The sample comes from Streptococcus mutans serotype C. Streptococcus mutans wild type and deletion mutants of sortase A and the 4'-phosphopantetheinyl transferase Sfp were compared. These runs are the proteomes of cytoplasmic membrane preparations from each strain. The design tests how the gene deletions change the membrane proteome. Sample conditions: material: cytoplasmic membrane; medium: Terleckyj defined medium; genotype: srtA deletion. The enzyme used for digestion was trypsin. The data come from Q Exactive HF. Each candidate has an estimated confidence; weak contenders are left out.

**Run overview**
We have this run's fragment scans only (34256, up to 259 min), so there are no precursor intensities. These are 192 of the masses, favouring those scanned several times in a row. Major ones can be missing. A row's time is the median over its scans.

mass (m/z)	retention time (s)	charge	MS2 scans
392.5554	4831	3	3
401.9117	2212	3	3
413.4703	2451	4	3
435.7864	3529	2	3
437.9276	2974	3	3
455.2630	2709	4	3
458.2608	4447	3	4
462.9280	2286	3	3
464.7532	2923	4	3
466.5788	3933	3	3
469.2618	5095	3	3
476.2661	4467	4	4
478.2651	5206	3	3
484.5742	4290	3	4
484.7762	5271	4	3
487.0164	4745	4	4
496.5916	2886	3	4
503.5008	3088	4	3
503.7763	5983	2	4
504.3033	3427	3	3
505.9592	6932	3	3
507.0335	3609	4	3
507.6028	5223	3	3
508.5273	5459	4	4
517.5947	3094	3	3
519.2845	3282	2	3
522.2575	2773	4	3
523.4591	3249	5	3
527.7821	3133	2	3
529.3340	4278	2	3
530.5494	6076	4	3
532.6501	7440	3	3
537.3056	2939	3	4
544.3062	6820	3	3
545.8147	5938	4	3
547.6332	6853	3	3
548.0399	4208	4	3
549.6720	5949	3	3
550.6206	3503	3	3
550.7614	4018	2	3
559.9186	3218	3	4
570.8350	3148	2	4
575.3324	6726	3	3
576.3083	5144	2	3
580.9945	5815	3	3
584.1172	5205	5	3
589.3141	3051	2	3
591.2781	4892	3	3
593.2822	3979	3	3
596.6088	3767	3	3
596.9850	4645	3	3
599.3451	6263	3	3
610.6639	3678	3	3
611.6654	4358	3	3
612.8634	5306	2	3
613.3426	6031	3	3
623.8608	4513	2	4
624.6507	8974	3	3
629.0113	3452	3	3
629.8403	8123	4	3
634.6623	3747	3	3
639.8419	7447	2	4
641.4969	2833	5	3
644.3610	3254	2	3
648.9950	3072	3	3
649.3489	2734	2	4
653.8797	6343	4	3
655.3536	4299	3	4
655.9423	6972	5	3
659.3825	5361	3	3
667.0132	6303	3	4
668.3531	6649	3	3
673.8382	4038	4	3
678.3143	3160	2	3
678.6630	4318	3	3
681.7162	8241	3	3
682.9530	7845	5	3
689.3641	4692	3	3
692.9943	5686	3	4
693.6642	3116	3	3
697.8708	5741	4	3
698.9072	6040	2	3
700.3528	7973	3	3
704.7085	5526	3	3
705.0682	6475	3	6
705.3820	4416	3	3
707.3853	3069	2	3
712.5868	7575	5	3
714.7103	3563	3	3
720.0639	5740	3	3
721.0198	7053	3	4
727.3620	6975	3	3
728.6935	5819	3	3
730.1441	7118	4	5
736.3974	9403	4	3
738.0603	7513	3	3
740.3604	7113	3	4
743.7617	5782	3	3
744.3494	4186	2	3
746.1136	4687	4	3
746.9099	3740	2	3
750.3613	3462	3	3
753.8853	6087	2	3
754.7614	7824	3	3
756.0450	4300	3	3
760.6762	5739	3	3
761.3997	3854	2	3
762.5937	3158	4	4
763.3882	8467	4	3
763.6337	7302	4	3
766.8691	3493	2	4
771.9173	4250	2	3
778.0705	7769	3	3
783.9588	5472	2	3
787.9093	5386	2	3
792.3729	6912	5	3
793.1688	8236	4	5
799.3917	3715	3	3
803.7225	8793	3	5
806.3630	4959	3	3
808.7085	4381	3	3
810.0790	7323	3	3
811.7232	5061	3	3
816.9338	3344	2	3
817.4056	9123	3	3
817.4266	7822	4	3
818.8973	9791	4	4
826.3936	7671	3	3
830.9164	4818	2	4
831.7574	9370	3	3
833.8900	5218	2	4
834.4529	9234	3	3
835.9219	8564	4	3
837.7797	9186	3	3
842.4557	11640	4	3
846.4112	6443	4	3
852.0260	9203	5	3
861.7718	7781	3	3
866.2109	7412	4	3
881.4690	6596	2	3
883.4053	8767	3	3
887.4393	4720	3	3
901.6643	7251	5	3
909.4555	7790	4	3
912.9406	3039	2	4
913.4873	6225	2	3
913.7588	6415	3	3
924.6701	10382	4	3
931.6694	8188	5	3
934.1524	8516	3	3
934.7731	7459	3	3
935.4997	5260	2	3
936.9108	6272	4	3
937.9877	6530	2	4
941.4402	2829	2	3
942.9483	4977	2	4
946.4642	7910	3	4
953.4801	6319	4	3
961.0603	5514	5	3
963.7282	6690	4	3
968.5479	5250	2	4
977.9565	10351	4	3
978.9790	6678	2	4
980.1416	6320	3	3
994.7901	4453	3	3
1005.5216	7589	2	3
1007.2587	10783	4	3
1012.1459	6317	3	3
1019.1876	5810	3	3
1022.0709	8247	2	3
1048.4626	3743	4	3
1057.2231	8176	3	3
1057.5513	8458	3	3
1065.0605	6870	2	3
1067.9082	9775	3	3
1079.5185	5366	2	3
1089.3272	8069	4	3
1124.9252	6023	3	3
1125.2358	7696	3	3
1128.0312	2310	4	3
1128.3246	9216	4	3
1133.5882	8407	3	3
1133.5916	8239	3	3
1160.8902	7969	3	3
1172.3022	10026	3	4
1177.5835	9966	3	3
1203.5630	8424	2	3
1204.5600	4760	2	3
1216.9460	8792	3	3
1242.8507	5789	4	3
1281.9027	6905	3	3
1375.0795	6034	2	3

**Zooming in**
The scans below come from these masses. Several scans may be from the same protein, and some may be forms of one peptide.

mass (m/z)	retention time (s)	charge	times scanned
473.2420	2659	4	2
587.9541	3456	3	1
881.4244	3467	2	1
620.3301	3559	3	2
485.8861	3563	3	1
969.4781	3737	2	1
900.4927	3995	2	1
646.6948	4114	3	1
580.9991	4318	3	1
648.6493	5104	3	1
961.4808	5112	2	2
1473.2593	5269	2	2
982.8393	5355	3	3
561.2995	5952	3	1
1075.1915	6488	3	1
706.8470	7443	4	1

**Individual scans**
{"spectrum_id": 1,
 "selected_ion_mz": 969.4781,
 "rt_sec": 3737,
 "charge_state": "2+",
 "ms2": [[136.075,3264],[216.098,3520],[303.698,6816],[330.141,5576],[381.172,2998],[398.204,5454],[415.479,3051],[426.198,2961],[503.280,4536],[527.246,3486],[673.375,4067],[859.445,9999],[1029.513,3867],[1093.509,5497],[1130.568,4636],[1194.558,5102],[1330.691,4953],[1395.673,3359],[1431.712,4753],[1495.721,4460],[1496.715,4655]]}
Fragment annotation: 503.280 (y4); 673.375 (y6); 859.445 (y8); 1093.509 (y10); 1194.558 (y11); 1495.721 (y14); 216.098 (b2); 330.141 (b3); 1029.513 (y10-CH4SO); 1130.568 (y11-CH4SO); 426.198 (b4-NH3); 527.246 (b5-NH3); 1496.715 (y14 isotope)
Possible sequences: {"QSNITSLTSM[+15.9949]GEAVNELK": 0.90}

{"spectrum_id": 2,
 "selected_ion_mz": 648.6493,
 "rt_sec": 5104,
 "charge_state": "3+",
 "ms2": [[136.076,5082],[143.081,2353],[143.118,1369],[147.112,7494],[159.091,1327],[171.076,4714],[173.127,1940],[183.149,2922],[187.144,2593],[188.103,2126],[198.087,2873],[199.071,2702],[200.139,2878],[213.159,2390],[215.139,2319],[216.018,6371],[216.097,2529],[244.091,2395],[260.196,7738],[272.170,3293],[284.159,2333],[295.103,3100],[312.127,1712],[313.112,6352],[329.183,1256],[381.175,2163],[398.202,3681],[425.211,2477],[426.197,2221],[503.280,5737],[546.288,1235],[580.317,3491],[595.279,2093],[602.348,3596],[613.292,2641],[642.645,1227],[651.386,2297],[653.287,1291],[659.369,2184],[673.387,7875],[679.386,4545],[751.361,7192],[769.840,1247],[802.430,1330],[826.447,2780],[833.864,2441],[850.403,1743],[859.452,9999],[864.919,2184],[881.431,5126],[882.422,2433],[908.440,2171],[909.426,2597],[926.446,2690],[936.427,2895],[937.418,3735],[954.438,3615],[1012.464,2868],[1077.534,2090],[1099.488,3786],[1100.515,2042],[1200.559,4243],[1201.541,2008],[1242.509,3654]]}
Fragment annotation: none
Possible sequences: not identified

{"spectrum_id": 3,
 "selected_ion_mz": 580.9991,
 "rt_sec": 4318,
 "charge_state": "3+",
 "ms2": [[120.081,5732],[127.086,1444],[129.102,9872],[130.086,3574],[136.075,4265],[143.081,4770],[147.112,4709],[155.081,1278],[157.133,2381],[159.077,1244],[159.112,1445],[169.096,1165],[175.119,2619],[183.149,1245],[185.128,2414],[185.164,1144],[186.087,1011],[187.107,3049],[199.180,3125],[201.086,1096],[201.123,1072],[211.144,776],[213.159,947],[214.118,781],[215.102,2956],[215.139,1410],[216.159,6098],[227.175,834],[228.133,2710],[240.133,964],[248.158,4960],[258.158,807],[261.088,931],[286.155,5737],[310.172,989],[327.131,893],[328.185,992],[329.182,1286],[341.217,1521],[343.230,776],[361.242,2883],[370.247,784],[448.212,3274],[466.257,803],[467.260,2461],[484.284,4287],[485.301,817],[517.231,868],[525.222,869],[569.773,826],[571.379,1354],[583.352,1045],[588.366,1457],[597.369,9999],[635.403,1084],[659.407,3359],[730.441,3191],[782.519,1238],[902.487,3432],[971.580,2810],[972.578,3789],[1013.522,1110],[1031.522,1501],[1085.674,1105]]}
Fragment annotation: 147.112 (y1); 248.158 (y2); 361.242 (y3); 588.366 (y5); 659.407 (y6); 730.441 (y7); 902.487 (y9); 1031.522 (y10); 370.247 (b3); 484.284 (b4); 597.369 (b5); 129.102 (y1-H2O); 130.086 (y1-NH3); 343.230 (y3-H2O); 1013.522 (y10-H2O); 240.133 (b2-NH3); 120.081 (b2-H2O++); 467.260 (b4-NH3); 341.217 (int(INL))
Possible sequences: {"KQINLLEGDAANILTK": 0.99}

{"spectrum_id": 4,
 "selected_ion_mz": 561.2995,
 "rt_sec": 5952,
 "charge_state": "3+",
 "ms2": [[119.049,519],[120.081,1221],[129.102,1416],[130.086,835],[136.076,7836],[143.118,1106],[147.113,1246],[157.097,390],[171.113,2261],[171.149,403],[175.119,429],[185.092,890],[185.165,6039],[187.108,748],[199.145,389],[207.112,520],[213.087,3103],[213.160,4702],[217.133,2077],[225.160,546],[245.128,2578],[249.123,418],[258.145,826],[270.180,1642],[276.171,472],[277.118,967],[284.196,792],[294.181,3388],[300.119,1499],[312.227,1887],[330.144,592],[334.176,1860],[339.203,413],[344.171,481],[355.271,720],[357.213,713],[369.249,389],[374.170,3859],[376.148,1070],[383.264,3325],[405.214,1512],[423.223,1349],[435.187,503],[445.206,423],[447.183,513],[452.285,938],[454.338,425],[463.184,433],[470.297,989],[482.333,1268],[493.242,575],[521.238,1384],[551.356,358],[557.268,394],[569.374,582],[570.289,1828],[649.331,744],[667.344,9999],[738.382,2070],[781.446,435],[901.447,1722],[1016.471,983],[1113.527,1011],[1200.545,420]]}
Fragment annotation: 147.113 (y1); 294.181 (y2); 423.223 (y3); 570.289 (y4); 667.344 (y5); 334.176 (y5++); 738.382 (y6); 901.447 (y7); 1016.471 (y8); 1113.527 (y9); 557.268 (y9++); 1200.545 (y10); 213.160 (b2); 312.227 (b3); 383.264 (b4); 482.333 (b5); 781.446 (b8); 129.102 (y1-H2O); 130.086 (y1-NH3); 276.171 (y2-H2O); 405.214 (y3-H2O); 649.331 (y5-H2O); 551.356 (b6-H2O); 185.165 (a2); 355.271 (a4); 454.338 (a5); 143.118 (int(VA-CO)); 157.097 (int(SP-CO)); 171.113 (int(VA)); 171.149 (int(VV-CO)); 185.092 (int(SP)); 187.108 (int(VS)); 199.145 (int(VV)); 213.087 (int(PD)); 217.133 (int(PF-CO)); 245.128 (int(PF)); 249.123 (int(FE-CO)); 258.145 (int(AVS)); 270.180 (int(VVA)); 277.118 (int(FE)); 300.119 (int(SPD)); 357.213 (int(VAVS)); 369.249 (int(VVAV)); 374.170 (int(PFE)); 376.148 (int(PDY)); 445.206 (int(APFE)); 463.184 (int(SPDY)); 521.238 (int(PFEF)); 120.081 (immonium F); 136.076 (immonium Y)
Possible sequences: {"LVVAVSPDYAPFEFK": 0.99}

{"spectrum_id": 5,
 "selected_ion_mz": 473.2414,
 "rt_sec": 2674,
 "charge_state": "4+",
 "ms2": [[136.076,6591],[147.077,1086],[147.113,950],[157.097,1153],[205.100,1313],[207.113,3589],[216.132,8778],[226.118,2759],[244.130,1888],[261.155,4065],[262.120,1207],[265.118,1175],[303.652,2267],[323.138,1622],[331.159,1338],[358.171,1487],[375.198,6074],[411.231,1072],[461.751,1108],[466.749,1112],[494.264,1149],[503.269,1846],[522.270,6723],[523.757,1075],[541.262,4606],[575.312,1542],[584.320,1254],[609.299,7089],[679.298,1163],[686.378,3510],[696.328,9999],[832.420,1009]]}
Fragment annotation: 147.113 (y1); 261.155 (y2); 375.198 (y3); 522.270 (y4); 609.299 (y5); 696.328 (y6); 216.132 (b2); 331.159 (b3); 686.378 (b6); 541.262 (b9++); 244.130 (y2-NH3); 358.171 (y3-NH3); 679.298 (y6-NH3); 832.420 (b7-NH3); 466.749 (b8-H2O++); 262.120 (int(FN)); 265.118 (int(YT)); 136.076 (immonium Y)
Possible sequences: {"KSDLNKYTMISSFNNK": 0.99}

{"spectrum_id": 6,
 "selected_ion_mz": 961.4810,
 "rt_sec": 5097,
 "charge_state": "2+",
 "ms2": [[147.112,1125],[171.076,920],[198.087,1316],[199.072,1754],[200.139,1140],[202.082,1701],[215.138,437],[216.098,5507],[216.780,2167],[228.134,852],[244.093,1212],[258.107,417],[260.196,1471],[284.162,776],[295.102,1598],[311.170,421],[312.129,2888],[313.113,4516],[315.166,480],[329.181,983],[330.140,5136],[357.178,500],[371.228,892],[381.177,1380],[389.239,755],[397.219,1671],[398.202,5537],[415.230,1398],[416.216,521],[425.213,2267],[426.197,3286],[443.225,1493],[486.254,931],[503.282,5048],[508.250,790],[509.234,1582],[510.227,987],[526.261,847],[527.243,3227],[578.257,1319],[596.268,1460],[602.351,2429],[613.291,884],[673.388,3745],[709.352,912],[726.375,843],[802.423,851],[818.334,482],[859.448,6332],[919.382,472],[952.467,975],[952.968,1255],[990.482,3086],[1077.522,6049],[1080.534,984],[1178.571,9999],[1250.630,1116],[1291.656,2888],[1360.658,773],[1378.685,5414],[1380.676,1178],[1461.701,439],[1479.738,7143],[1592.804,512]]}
Compared with scan 1, this peptide measures about 15.99 Da lighter. Recurring here: that scan's b2, b3, y4, y6 and y8. Shifted by that mass: scan 1's y10 to 1077.522, y11 to 1178.571, y14 to 1479.738.
Fragment annotation: 147.112 (y1); 260.196 (y2); 389.239 (y3); 503.282 (y4); 602.351 (y5); 673.388 (y6); 802.423 (y7); 859.448 (y8); 990.482 (y9); 1077.522 (y10); 1178.571 (y11); 1291.656 (y12); 1378.685 (y13); 1479.738 (y14); 1592.804 (y15); 216.098 (b2); 330.140 (b3); 443.225 (b4); 371.228 (y3-H2O); 486.254 (y4-NH3); 198.087 (b2-H2O); 199.072 (b2-NH3); 312.129 (b3-H2O); 313.113 (b3-NH3); 425.213 (b4-H2O); 426.197 (b4-NH3); 526.261 (b5-H2O); 527.243 (b5-NH3); 613.291 (b6-H2O); 726.375 (b7-H2O); 415.230 (a4); 952.467 (parent-H2O++); 952.968 (parent-NH3++); 200.139 (int(NI-CO)); 202.082 (int(SN)); 215.138 (int(IT)); 228.134 (int(NI)); 244.093 (int(NE)); 258.107 (int(GEA)); 311.170 (int(NIT-H2O)); 315.166 (int(SNI)); 329.181 (int(NIT)); 357.178 (int(NEL)); 416.216 (int(SNIT))
Possible sequences: {"QSNITSLTSMGEAVNELK": 0.99}

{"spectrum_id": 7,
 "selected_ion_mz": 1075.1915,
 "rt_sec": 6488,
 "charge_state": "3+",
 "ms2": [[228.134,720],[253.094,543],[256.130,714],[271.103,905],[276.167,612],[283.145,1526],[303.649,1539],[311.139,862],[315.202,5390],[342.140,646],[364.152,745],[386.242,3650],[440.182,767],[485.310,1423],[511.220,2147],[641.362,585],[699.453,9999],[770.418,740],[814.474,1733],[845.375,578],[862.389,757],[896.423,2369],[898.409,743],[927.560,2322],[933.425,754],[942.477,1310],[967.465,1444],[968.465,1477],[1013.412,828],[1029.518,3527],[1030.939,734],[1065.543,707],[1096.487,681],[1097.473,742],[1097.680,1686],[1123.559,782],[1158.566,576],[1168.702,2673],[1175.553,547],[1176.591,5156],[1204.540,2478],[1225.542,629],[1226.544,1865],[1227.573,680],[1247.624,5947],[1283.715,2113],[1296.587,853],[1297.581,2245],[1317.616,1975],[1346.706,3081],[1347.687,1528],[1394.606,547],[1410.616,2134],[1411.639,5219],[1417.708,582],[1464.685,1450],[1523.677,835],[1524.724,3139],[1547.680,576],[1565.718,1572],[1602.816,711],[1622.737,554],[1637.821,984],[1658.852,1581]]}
Fragment annotation: 315.202 (y3); 386.242 (y4); 485.310 (y5); 942.477 (y9); 1029.518 (y10); 1176.591 (y11); 1247.624 (y12); 1346.706 (y13); 1417.708 (y14); 1658.852 (y17); 1227.573 (y24++); 641.362 (b7); 770.418 (b8); 1204.540 (b12); 1317.616 (b13); 1464.685 (b14); 1565.718 (b15); 1158.566 (y11-H2O); 256.130 (b6-NH3++)
Possible sequences: {"AAEKAGLEGFDDIFTGPSAVAFSNEDVVAPAK": 0.90}
Likely co-fragmented peptide: FYEALINAEEAPFNSFER (2+), giving 311.139 (b2); 440.182 (b3); 511.220 (b4); 896.423 (y7); 967.465 (y8); 1225.542 (y10); 1296.587 (y11); 1410.616 (y12)

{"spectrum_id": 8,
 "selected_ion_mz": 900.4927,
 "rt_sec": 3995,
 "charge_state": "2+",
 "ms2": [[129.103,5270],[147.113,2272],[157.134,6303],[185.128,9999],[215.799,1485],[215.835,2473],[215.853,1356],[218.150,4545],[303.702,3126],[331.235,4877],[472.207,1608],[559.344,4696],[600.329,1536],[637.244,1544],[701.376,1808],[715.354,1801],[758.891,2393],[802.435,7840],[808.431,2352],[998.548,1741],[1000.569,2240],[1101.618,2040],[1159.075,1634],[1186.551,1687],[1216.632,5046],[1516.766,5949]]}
Fragment annotation: 147.113 (y1); 218.150 (y2); 331.235 (y3); 559.344 (y5); 802.435 (y8); 1000.569 (y10); 1101.618 (y11); 1216.632 (y12); 701.376 (y14++); 1516.766 (y15); 758.891 (y15++); 808.431 (y16++); 185.128 (b2); 998.548 (b10); 129.103 (y1-H2O); 157.134 (a2)
Possible sequences: {"ALVN[+0.9840]GKDTVVGADIDLAK": 0.99}

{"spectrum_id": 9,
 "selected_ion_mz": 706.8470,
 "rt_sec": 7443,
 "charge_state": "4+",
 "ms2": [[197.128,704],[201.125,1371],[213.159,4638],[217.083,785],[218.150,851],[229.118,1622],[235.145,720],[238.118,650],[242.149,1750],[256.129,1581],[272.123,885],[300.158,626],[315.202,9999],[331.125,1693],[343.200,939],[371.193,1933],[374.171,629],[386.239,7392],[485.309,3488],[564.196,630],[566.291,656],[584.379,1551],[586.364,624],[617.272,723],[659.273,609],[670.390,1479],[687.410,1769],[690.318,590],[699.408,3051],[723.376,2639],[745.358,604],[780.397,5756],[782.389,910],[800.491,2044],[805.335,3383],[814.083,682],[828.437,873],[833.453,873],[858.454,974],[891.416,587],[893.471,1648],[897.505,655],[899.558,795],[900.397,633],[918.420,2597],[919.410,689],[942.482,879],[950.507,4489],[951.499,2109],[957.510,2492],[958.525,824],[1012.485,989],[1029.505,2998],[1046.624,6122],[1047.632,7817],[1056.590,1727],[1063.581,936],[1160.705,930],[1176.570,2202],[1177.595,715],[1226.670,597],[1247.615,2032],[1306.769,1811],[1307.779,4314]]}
Relative to scan 7, the neutral mass is about 399.19 Da lighter. The peaks in common include scan 7's y3, y4, y5, y9, y10, y11 and y12. Moved by the same mass: scan 7's b12 to 805.335 (b8 here), b13 to 918.420 (b9 here).
Fragment annotation: 218.150 (y2); 315.202 (y3); 386.239 (y4); 485.309 (y5); 584.379 (y6); 699.408 (y7); 828.437 (y8); 942.482 (y9); 1029.505 (y10); 1176.570 (y11); 1247.615 (y12); 242.149 (b3); 371.193 (b4); 690.318 (b7); 805.335 (b8); 918.420 (b9); 201.125 (y2-NH3); 1012.485 (y10-NH3); 900.397 (b9-H2O); 343.200 (a4); 238.118 (int(TGP-H2O)); 256.129 (int(TGP)); 331.125 (int(SNE))
Possible sequences: {"AGLEGFDDIFTGPSAVAFSNEDVVAPAK": 0.99}

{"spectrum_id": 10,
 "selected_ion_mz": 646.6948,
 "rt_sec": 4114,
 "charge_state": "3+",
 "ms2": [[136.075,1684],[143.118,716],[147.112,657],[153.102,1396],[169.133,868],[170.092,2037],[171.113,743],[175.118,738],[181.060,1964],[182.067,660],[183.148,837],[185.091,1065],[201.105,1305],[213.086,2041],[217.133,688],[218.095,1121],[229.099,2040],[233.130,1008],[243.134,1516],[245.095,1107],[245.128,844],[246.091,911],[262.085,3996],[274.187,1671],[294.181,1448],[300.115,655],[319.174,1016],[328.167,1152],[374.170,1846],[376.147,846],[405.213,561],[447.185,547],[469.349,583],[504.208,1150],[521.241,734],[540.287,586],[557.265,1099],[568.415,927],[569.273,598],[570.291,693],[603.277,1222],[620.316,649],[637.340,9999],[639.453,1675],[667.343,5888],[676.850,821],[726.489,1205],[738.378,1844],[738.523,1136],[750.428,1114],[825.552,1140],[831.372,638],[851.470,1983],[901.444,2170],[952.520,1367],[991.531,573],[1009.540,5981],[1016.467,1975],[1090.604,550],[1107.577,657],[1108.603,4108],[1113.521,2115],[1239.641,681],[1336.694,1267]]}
Relative to scan 4, the neutral mass is about 256.19 Da heavier. Shared peaks include scan 4's y2, y4, y5, y6, y7, y8, y9 and y9++. Shifted by that mass: scan 4's b2 to 469.349 (b4 here), b3 to 568.415 (b5 here), b4 to 639.453 (b6 here), b5 to 738.523 (b7 here).
Fragment annotation: 147.112 (y1); 294.181 (y2); 570.291 (y4); 667.343 (y5); 738.378 (y6); 901.444 (y7); 1016.467 (y8); 1113.521 (y9); 557.265 (y9++); 469.349 (b4); 568.415 (b5); 639.453 (b6); 738.523 (b7); 825.552 (b8); 405.213 (y3-H2O); 374.170 (int(PFE)); 376.147 (int(PDY)); 447.185 (int(PDYA)); 521.241 (int(PFEF)); 136.075 (immonium Y)
Possible sequences: {"KKLVVAVSPDYAPFEFK": 0.99}
Likely co-fragmented peptide: NMIEVPM[+15.9949]VGTTIPHEVR (3+), giving 175.118 (y1); 246.091 (b2); 274.187 (y2); 540.287 (y4); 637.340 (y5); 750.428 (y6); 831.372 (b7); 851.470 (y7); 952.520 (y8); 1009.540 (y9); 1108.603 (y10)

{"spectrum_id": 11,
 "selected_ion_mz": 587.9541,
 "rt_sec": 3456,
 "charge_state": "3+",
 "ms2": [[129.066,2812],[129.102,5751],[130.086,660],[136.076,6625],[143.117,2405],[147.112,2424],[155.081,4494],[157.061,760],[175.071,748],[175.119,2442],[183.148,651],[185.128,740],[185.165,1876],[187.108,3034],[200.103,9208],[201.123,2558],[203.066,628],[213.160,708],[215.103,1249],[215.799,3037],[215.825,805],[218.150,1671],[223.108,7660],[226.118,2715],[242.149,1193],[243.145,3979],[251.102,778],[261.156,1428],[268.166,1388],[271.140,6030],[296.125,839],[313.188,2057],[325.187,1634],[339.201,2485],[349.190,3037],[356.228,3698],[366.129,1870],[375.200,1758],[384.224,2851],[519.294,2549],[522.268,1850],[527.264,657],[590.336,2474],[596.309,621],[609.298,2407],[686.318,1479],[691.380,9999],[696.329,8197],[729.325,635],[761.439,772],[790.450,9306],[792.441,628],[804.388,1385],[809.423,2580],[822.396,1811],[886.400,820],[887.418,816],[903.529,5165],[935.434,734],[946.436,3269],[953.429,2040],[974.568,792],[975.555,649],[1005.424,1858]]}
Compared with scan 5, this peptide measures about 128.10 Da lighter. The peaks in common include scan 5's y1, y2, y3, y4, y5 and y6. Shifted by that mass: that scan's b3 to 203.066 (b2 here).
Fragment annotation: 147.112 (y1); 261.156 (y2); 375.200 (y3); 522.268 (y4); 609.298 (y5); 696.329 (y6); 809.423 (y7); 203.066 (b2); 822.396 (b7); 953.429 (b8); 129.102 (y1-H2O); 130.086 (y1-NH3); 243.145 (y2-H2O); 271.140 (b5-NH3++); 804.388 (b7-H2O); 935.434 (b8-H2O); 175.071 (a2); 356.228 (int(LNK)); 136.076 (immonium Y)
Possible sequences: {"SDLNKYTMISSFNNK": 0.99}
Likely co-fragmented peptide: AGAALVTAGLMAK (2+), giving 129.066 (b2); 200.103 (b3); 218.150 (y2); 349.190 (y3); 384.224 (b5); 519.294 (y5); 590.336 (y6); 691.380 (y7); 790.450 (y8); 903.529 (y9); 974.568 (y10)

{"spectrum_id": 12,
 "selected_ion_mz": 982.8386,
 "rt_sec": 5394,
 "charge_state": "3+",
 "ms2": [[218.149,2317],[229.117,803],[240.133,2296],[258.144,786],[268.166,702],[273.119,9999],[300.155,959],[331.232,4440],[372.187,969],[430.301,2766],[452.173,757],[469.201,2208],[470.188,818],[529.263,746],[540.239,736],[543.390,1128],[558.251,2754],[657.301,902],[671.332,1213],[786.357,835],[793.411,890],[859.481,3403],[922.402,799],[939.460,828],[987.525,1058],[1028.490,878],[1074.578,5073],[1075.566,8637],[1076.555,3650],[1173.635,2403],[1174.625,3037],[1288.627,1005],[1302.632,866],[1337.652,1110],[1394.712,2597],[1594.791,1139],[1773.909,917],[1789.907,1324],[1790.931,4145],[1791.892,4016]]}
Fragment annotation: 218.149 (y2); 331.232 (y3); 430.301 (y4); 543.390 (y5); 859.481 (y8); 1075.566 (y10); 1174.625 (y11); 1394.712 (y13); 1594.791 (y15); 1790.931 (y17); 273.119 (b3); 372.187 (b4); 558.251 (b6); 671.332 (b7); 786.357 (b8); 1028.490 (b10); 1773.909 (y17-NH3); 469.201 (b5-H2O); 470.188 (b5-NH3); 540.239 (b6-H2O); 229.117 (int(ID)); 240.133 (int(EK-H2O)); 258.144 (int(EK)); 268.166 (int(PVA)); 300.155 (int(DAI))
Possible sequences: {"SGQVDAIDLEKPVAEGYVSQ[+0.9840]NSDLVLAK": 0.85}

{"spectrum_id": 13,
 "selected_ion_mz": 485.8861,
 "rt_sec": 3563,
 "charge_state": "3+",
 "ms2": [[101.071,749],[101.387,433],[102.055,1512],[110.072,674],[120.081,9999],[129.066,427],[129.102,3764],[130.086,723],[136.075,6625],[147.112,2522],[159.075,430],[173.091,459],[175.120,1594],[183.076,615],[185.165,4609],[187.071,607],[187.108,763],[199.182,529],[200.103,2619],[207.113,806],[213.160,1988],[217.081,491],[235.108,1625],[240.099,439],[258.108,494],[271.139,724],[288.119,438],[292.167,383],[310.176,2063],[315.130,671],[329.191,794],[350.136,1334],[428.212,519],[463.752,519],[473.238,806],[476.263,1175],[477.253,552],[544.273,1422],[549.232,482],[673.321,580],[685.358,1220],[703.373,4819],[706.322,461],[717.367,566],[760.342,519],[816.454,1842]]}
Fragment annotation: 147.112 (y1); 310.176 (y2); 473.238 (y3); 544.273 (y4); 673.321 (y5); 760.342 (y6); 200.103 (b2); 271.139 (b3); 549.232 (b5); 129.102 (y1-H2O); 130.086 (y1-NH3); 292.167 (y2-H2O); 183.076 (b2-NH3); 207.113 (int(AY-CO)); 217.081 (int(SE)); 235.108 (int(AY)); 288.119 (int(SEA)); 350.136 (int(AYD)); 101.071 (immonium Q); 102.055 (immonium E); 120.081 (immonium F); 136.075 (immonium Y)
Possible sequences: {"AQAYDFSEAYYK": 0.99}

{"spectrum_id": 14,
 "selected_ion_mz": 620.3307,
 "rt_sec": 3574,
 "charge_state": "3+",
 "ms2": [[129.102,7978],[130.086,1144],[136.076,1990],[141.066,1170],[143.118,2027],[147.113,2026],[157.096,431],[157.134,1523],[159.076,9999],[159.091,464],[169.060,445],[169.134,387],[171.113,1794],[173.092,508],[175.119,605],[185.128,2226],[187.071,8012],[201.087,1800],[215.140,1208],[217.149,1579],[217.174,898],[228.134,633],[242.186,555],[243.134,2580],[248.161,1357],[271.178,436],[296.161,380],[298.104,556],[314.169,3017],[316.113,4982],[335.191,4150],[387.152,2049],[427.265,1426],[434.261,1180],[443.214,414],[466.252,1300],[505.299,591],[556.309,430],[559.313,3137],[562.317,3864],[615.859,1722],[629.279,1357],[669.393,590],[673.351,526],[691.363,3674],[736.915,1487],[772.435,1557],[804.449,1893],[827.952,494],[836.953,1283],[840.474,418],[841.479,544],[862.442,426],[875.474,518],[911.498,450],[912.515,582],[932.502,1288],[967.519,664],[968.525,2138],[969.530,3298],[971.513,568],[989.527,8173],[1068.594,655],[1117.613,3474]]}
Fragment annotation: 147.113 (y1); 248.161 (y2); 335.191 (y3); 434.261 (y4); 505.299 (y5); 562.317 (y6); 691.363 (y7); 804.449 (y8); 875.474 (y9); 932.502 (y10); 989.527 (y11); 1117.613 (y12); 559.313 (y12++); 615.859 (y13++); 736.915 (y15++); 772.435 (y16++); 836.953 (y17++); 187.071 (b2); 316.113 (b3); 387.152 (b4); 629.279 (b6); 129.102 (y1-H2O); 130.086 (y1-NH3); 673.351 (y7-H2O); 971.513 (y11-H2O); 827.952 (y17-H2O++); 169.060 (b2-H2O); 298.104 (b3-H2O); 159.076 (a2); 143.118 (int(AV-CO)); 157.134 (int(AL-CO)); 171.113 (int(AV)); 173.092 (int(AE-CO)); 185.128 (int(AL)); 201.087 (int(AE)); 215.140 (int(LE-CO)); 228.134 (int(GAV)); 242.186 (int(IK)); 243.134 (int(LE)); 296.161 (int(EAL-H2O)); 314.169 (int(EAL)); 443.214 (int(EALE))
Possible sequences: {"DAEALEIKGGAIEGAVSTK": 0.99}

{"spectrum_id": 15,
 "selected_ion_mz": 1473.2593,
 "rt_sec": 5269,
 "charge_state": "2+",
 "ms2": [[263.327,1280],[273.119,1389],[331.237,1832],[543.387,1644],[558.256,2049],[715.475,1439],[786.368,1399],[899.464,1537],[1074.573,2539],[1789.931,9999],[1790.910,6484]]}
Relative to scan 12, the neutral mass is about 0.99 Da lighter. The peaks in common include scan 12's b3, b6, b8, y3 and y5. Shifted by that mass: scan 12's y10 to 1074.573, y17 to 1789.931.
Fragment annotation: 331.237 (y3); 543.387 (y5); 1074.573 (y10); 1789.931 (y17); 273.119 (b3); 558.256 (b6); 786.368 (b8); 899.464 (b9)
Possible sequences: {"SGQVDAIDLEKPVAEGYVSQNSDLVLAK": 0.90}

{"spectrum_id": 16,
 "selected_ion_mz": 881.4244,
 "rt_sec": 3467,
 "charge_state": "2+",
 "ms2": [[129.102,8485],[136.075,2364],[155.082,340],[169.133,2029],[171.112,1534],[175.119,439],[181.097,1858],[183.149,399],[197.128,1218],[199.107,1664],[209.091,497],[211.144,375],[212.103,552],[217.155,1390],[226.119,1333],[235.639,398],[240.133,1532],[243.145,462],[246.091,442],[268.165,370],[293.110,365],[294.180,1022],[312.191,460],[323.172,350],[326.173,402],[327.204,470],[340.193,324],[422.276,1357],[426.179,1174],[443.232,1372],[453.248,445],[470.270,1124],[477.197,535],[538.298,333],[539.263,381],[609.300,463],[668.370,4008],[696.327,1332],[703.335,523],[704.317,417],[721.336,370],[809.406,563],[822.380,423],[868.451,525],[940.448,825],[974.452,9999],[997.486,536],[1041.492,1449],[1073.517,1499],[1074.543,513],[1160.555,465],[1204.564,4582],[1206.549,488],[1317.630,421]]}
The same neutral mass as scan 11, in a different charge state and at about the same time. Recurring here: that scan's b7, y5, y6 and y7.
Fragment annotation: 609.300 (y5); 696.327 (y6); 809.406 (y7); 940.448 (y8); 1041.492 (y9); 1204.564 (y10); 721.336 (b6); 822.380 (b7); 129.102 (y1-H2O); 243.145 (y2-H2O); 703.335 (b6-H2O); 704.317 (b6-NH3); 136.075 (immonium Y)
Possible sequences: {"SDLNKYTMISSFNNK": 0.90}

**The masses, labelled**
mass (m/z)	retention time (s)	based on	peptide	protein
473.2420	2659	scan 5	KSDLNKYTMISSFNNK	Amino acid transporter, amino acid-binding protein (Q8DUS9)
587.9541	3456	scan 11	SDLNKYTMISSFNNK	Amino acid transporter, amino acid-binding protein (Q8DUS9)
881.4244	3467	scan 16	SDLNKYTMISSFNNK	Amino acid transporter, amino acid-binding protein (Q8DUS9)
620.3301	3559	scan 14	DAEALEIKGGAIEGAVSTK	rplJ
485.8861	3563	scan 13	AQAYDFSEAYYK	Amino acid transporter, amino acid-binding protein (Q8DUS9)
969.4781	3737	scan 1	QSNITSLTSM[+15.9949]GEAVNELK	Amino acid transporter, amino acid-binding protein (Q8DUS9)
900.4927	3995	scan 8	ALVN[+0.9840]GKDTVVGADIDLAK	Amino acid transporter, amino acid-binding protein (Q8DUS9)
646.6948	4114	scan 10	KKLVVAVSPDYAPFEFK	Amino acid transporter, amino acid-binding protein (Q8DUS9)
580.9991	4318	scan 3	KQINLLEGDAANILTK	trmR
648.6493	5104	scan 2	no label	-
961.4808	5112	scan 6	QSNITSLTSMGEAVNELK	Amino acid transporter, amino acid-binding protein (Q8DUS9)
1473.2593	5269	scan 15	SGQVDAIDLEKPVAEGYVSQNSDLVLAK	Amino acid transporter, amino acid-binding protein (Q8DUS9)
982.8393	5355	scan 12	SGQVDAIDLEKPVAEGYVSQ[+0.9840]NSDLVLAK	Amino acid transporter, amino acid-binding protein (Q8DUS9)
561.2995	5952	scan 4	LVVAVSPDYAPFEFK	Amino acid transporter, amino acid-binding protein (Q8DUS9)
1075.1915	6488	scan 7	AAEKAGLEGFDDIFTGPSAVAFSNEDVVAPAK	rplJ
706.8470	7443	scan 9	AGLEGFDDIFTGPSAVAFSNEDVVAPAK	rplJ

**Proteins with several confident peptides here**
- Scans 1, 4, 5, 6, 8, 10, 11, 12, 13, 15 and 16: 8 peptides of Amino acid transporter, amino acid-binding protein (SMU_817, Q8DUS9). These scans cover residues 38-72, 115-126, 135-150 and 171-216 of its 271 residues.
- Scans 7, 9 and 14: 3 peptides of Large ribosomal subunit protein uL10 (rplJ, Q8DUH2). These scans cover residues 64-95 and 103-121 of its 167 residues.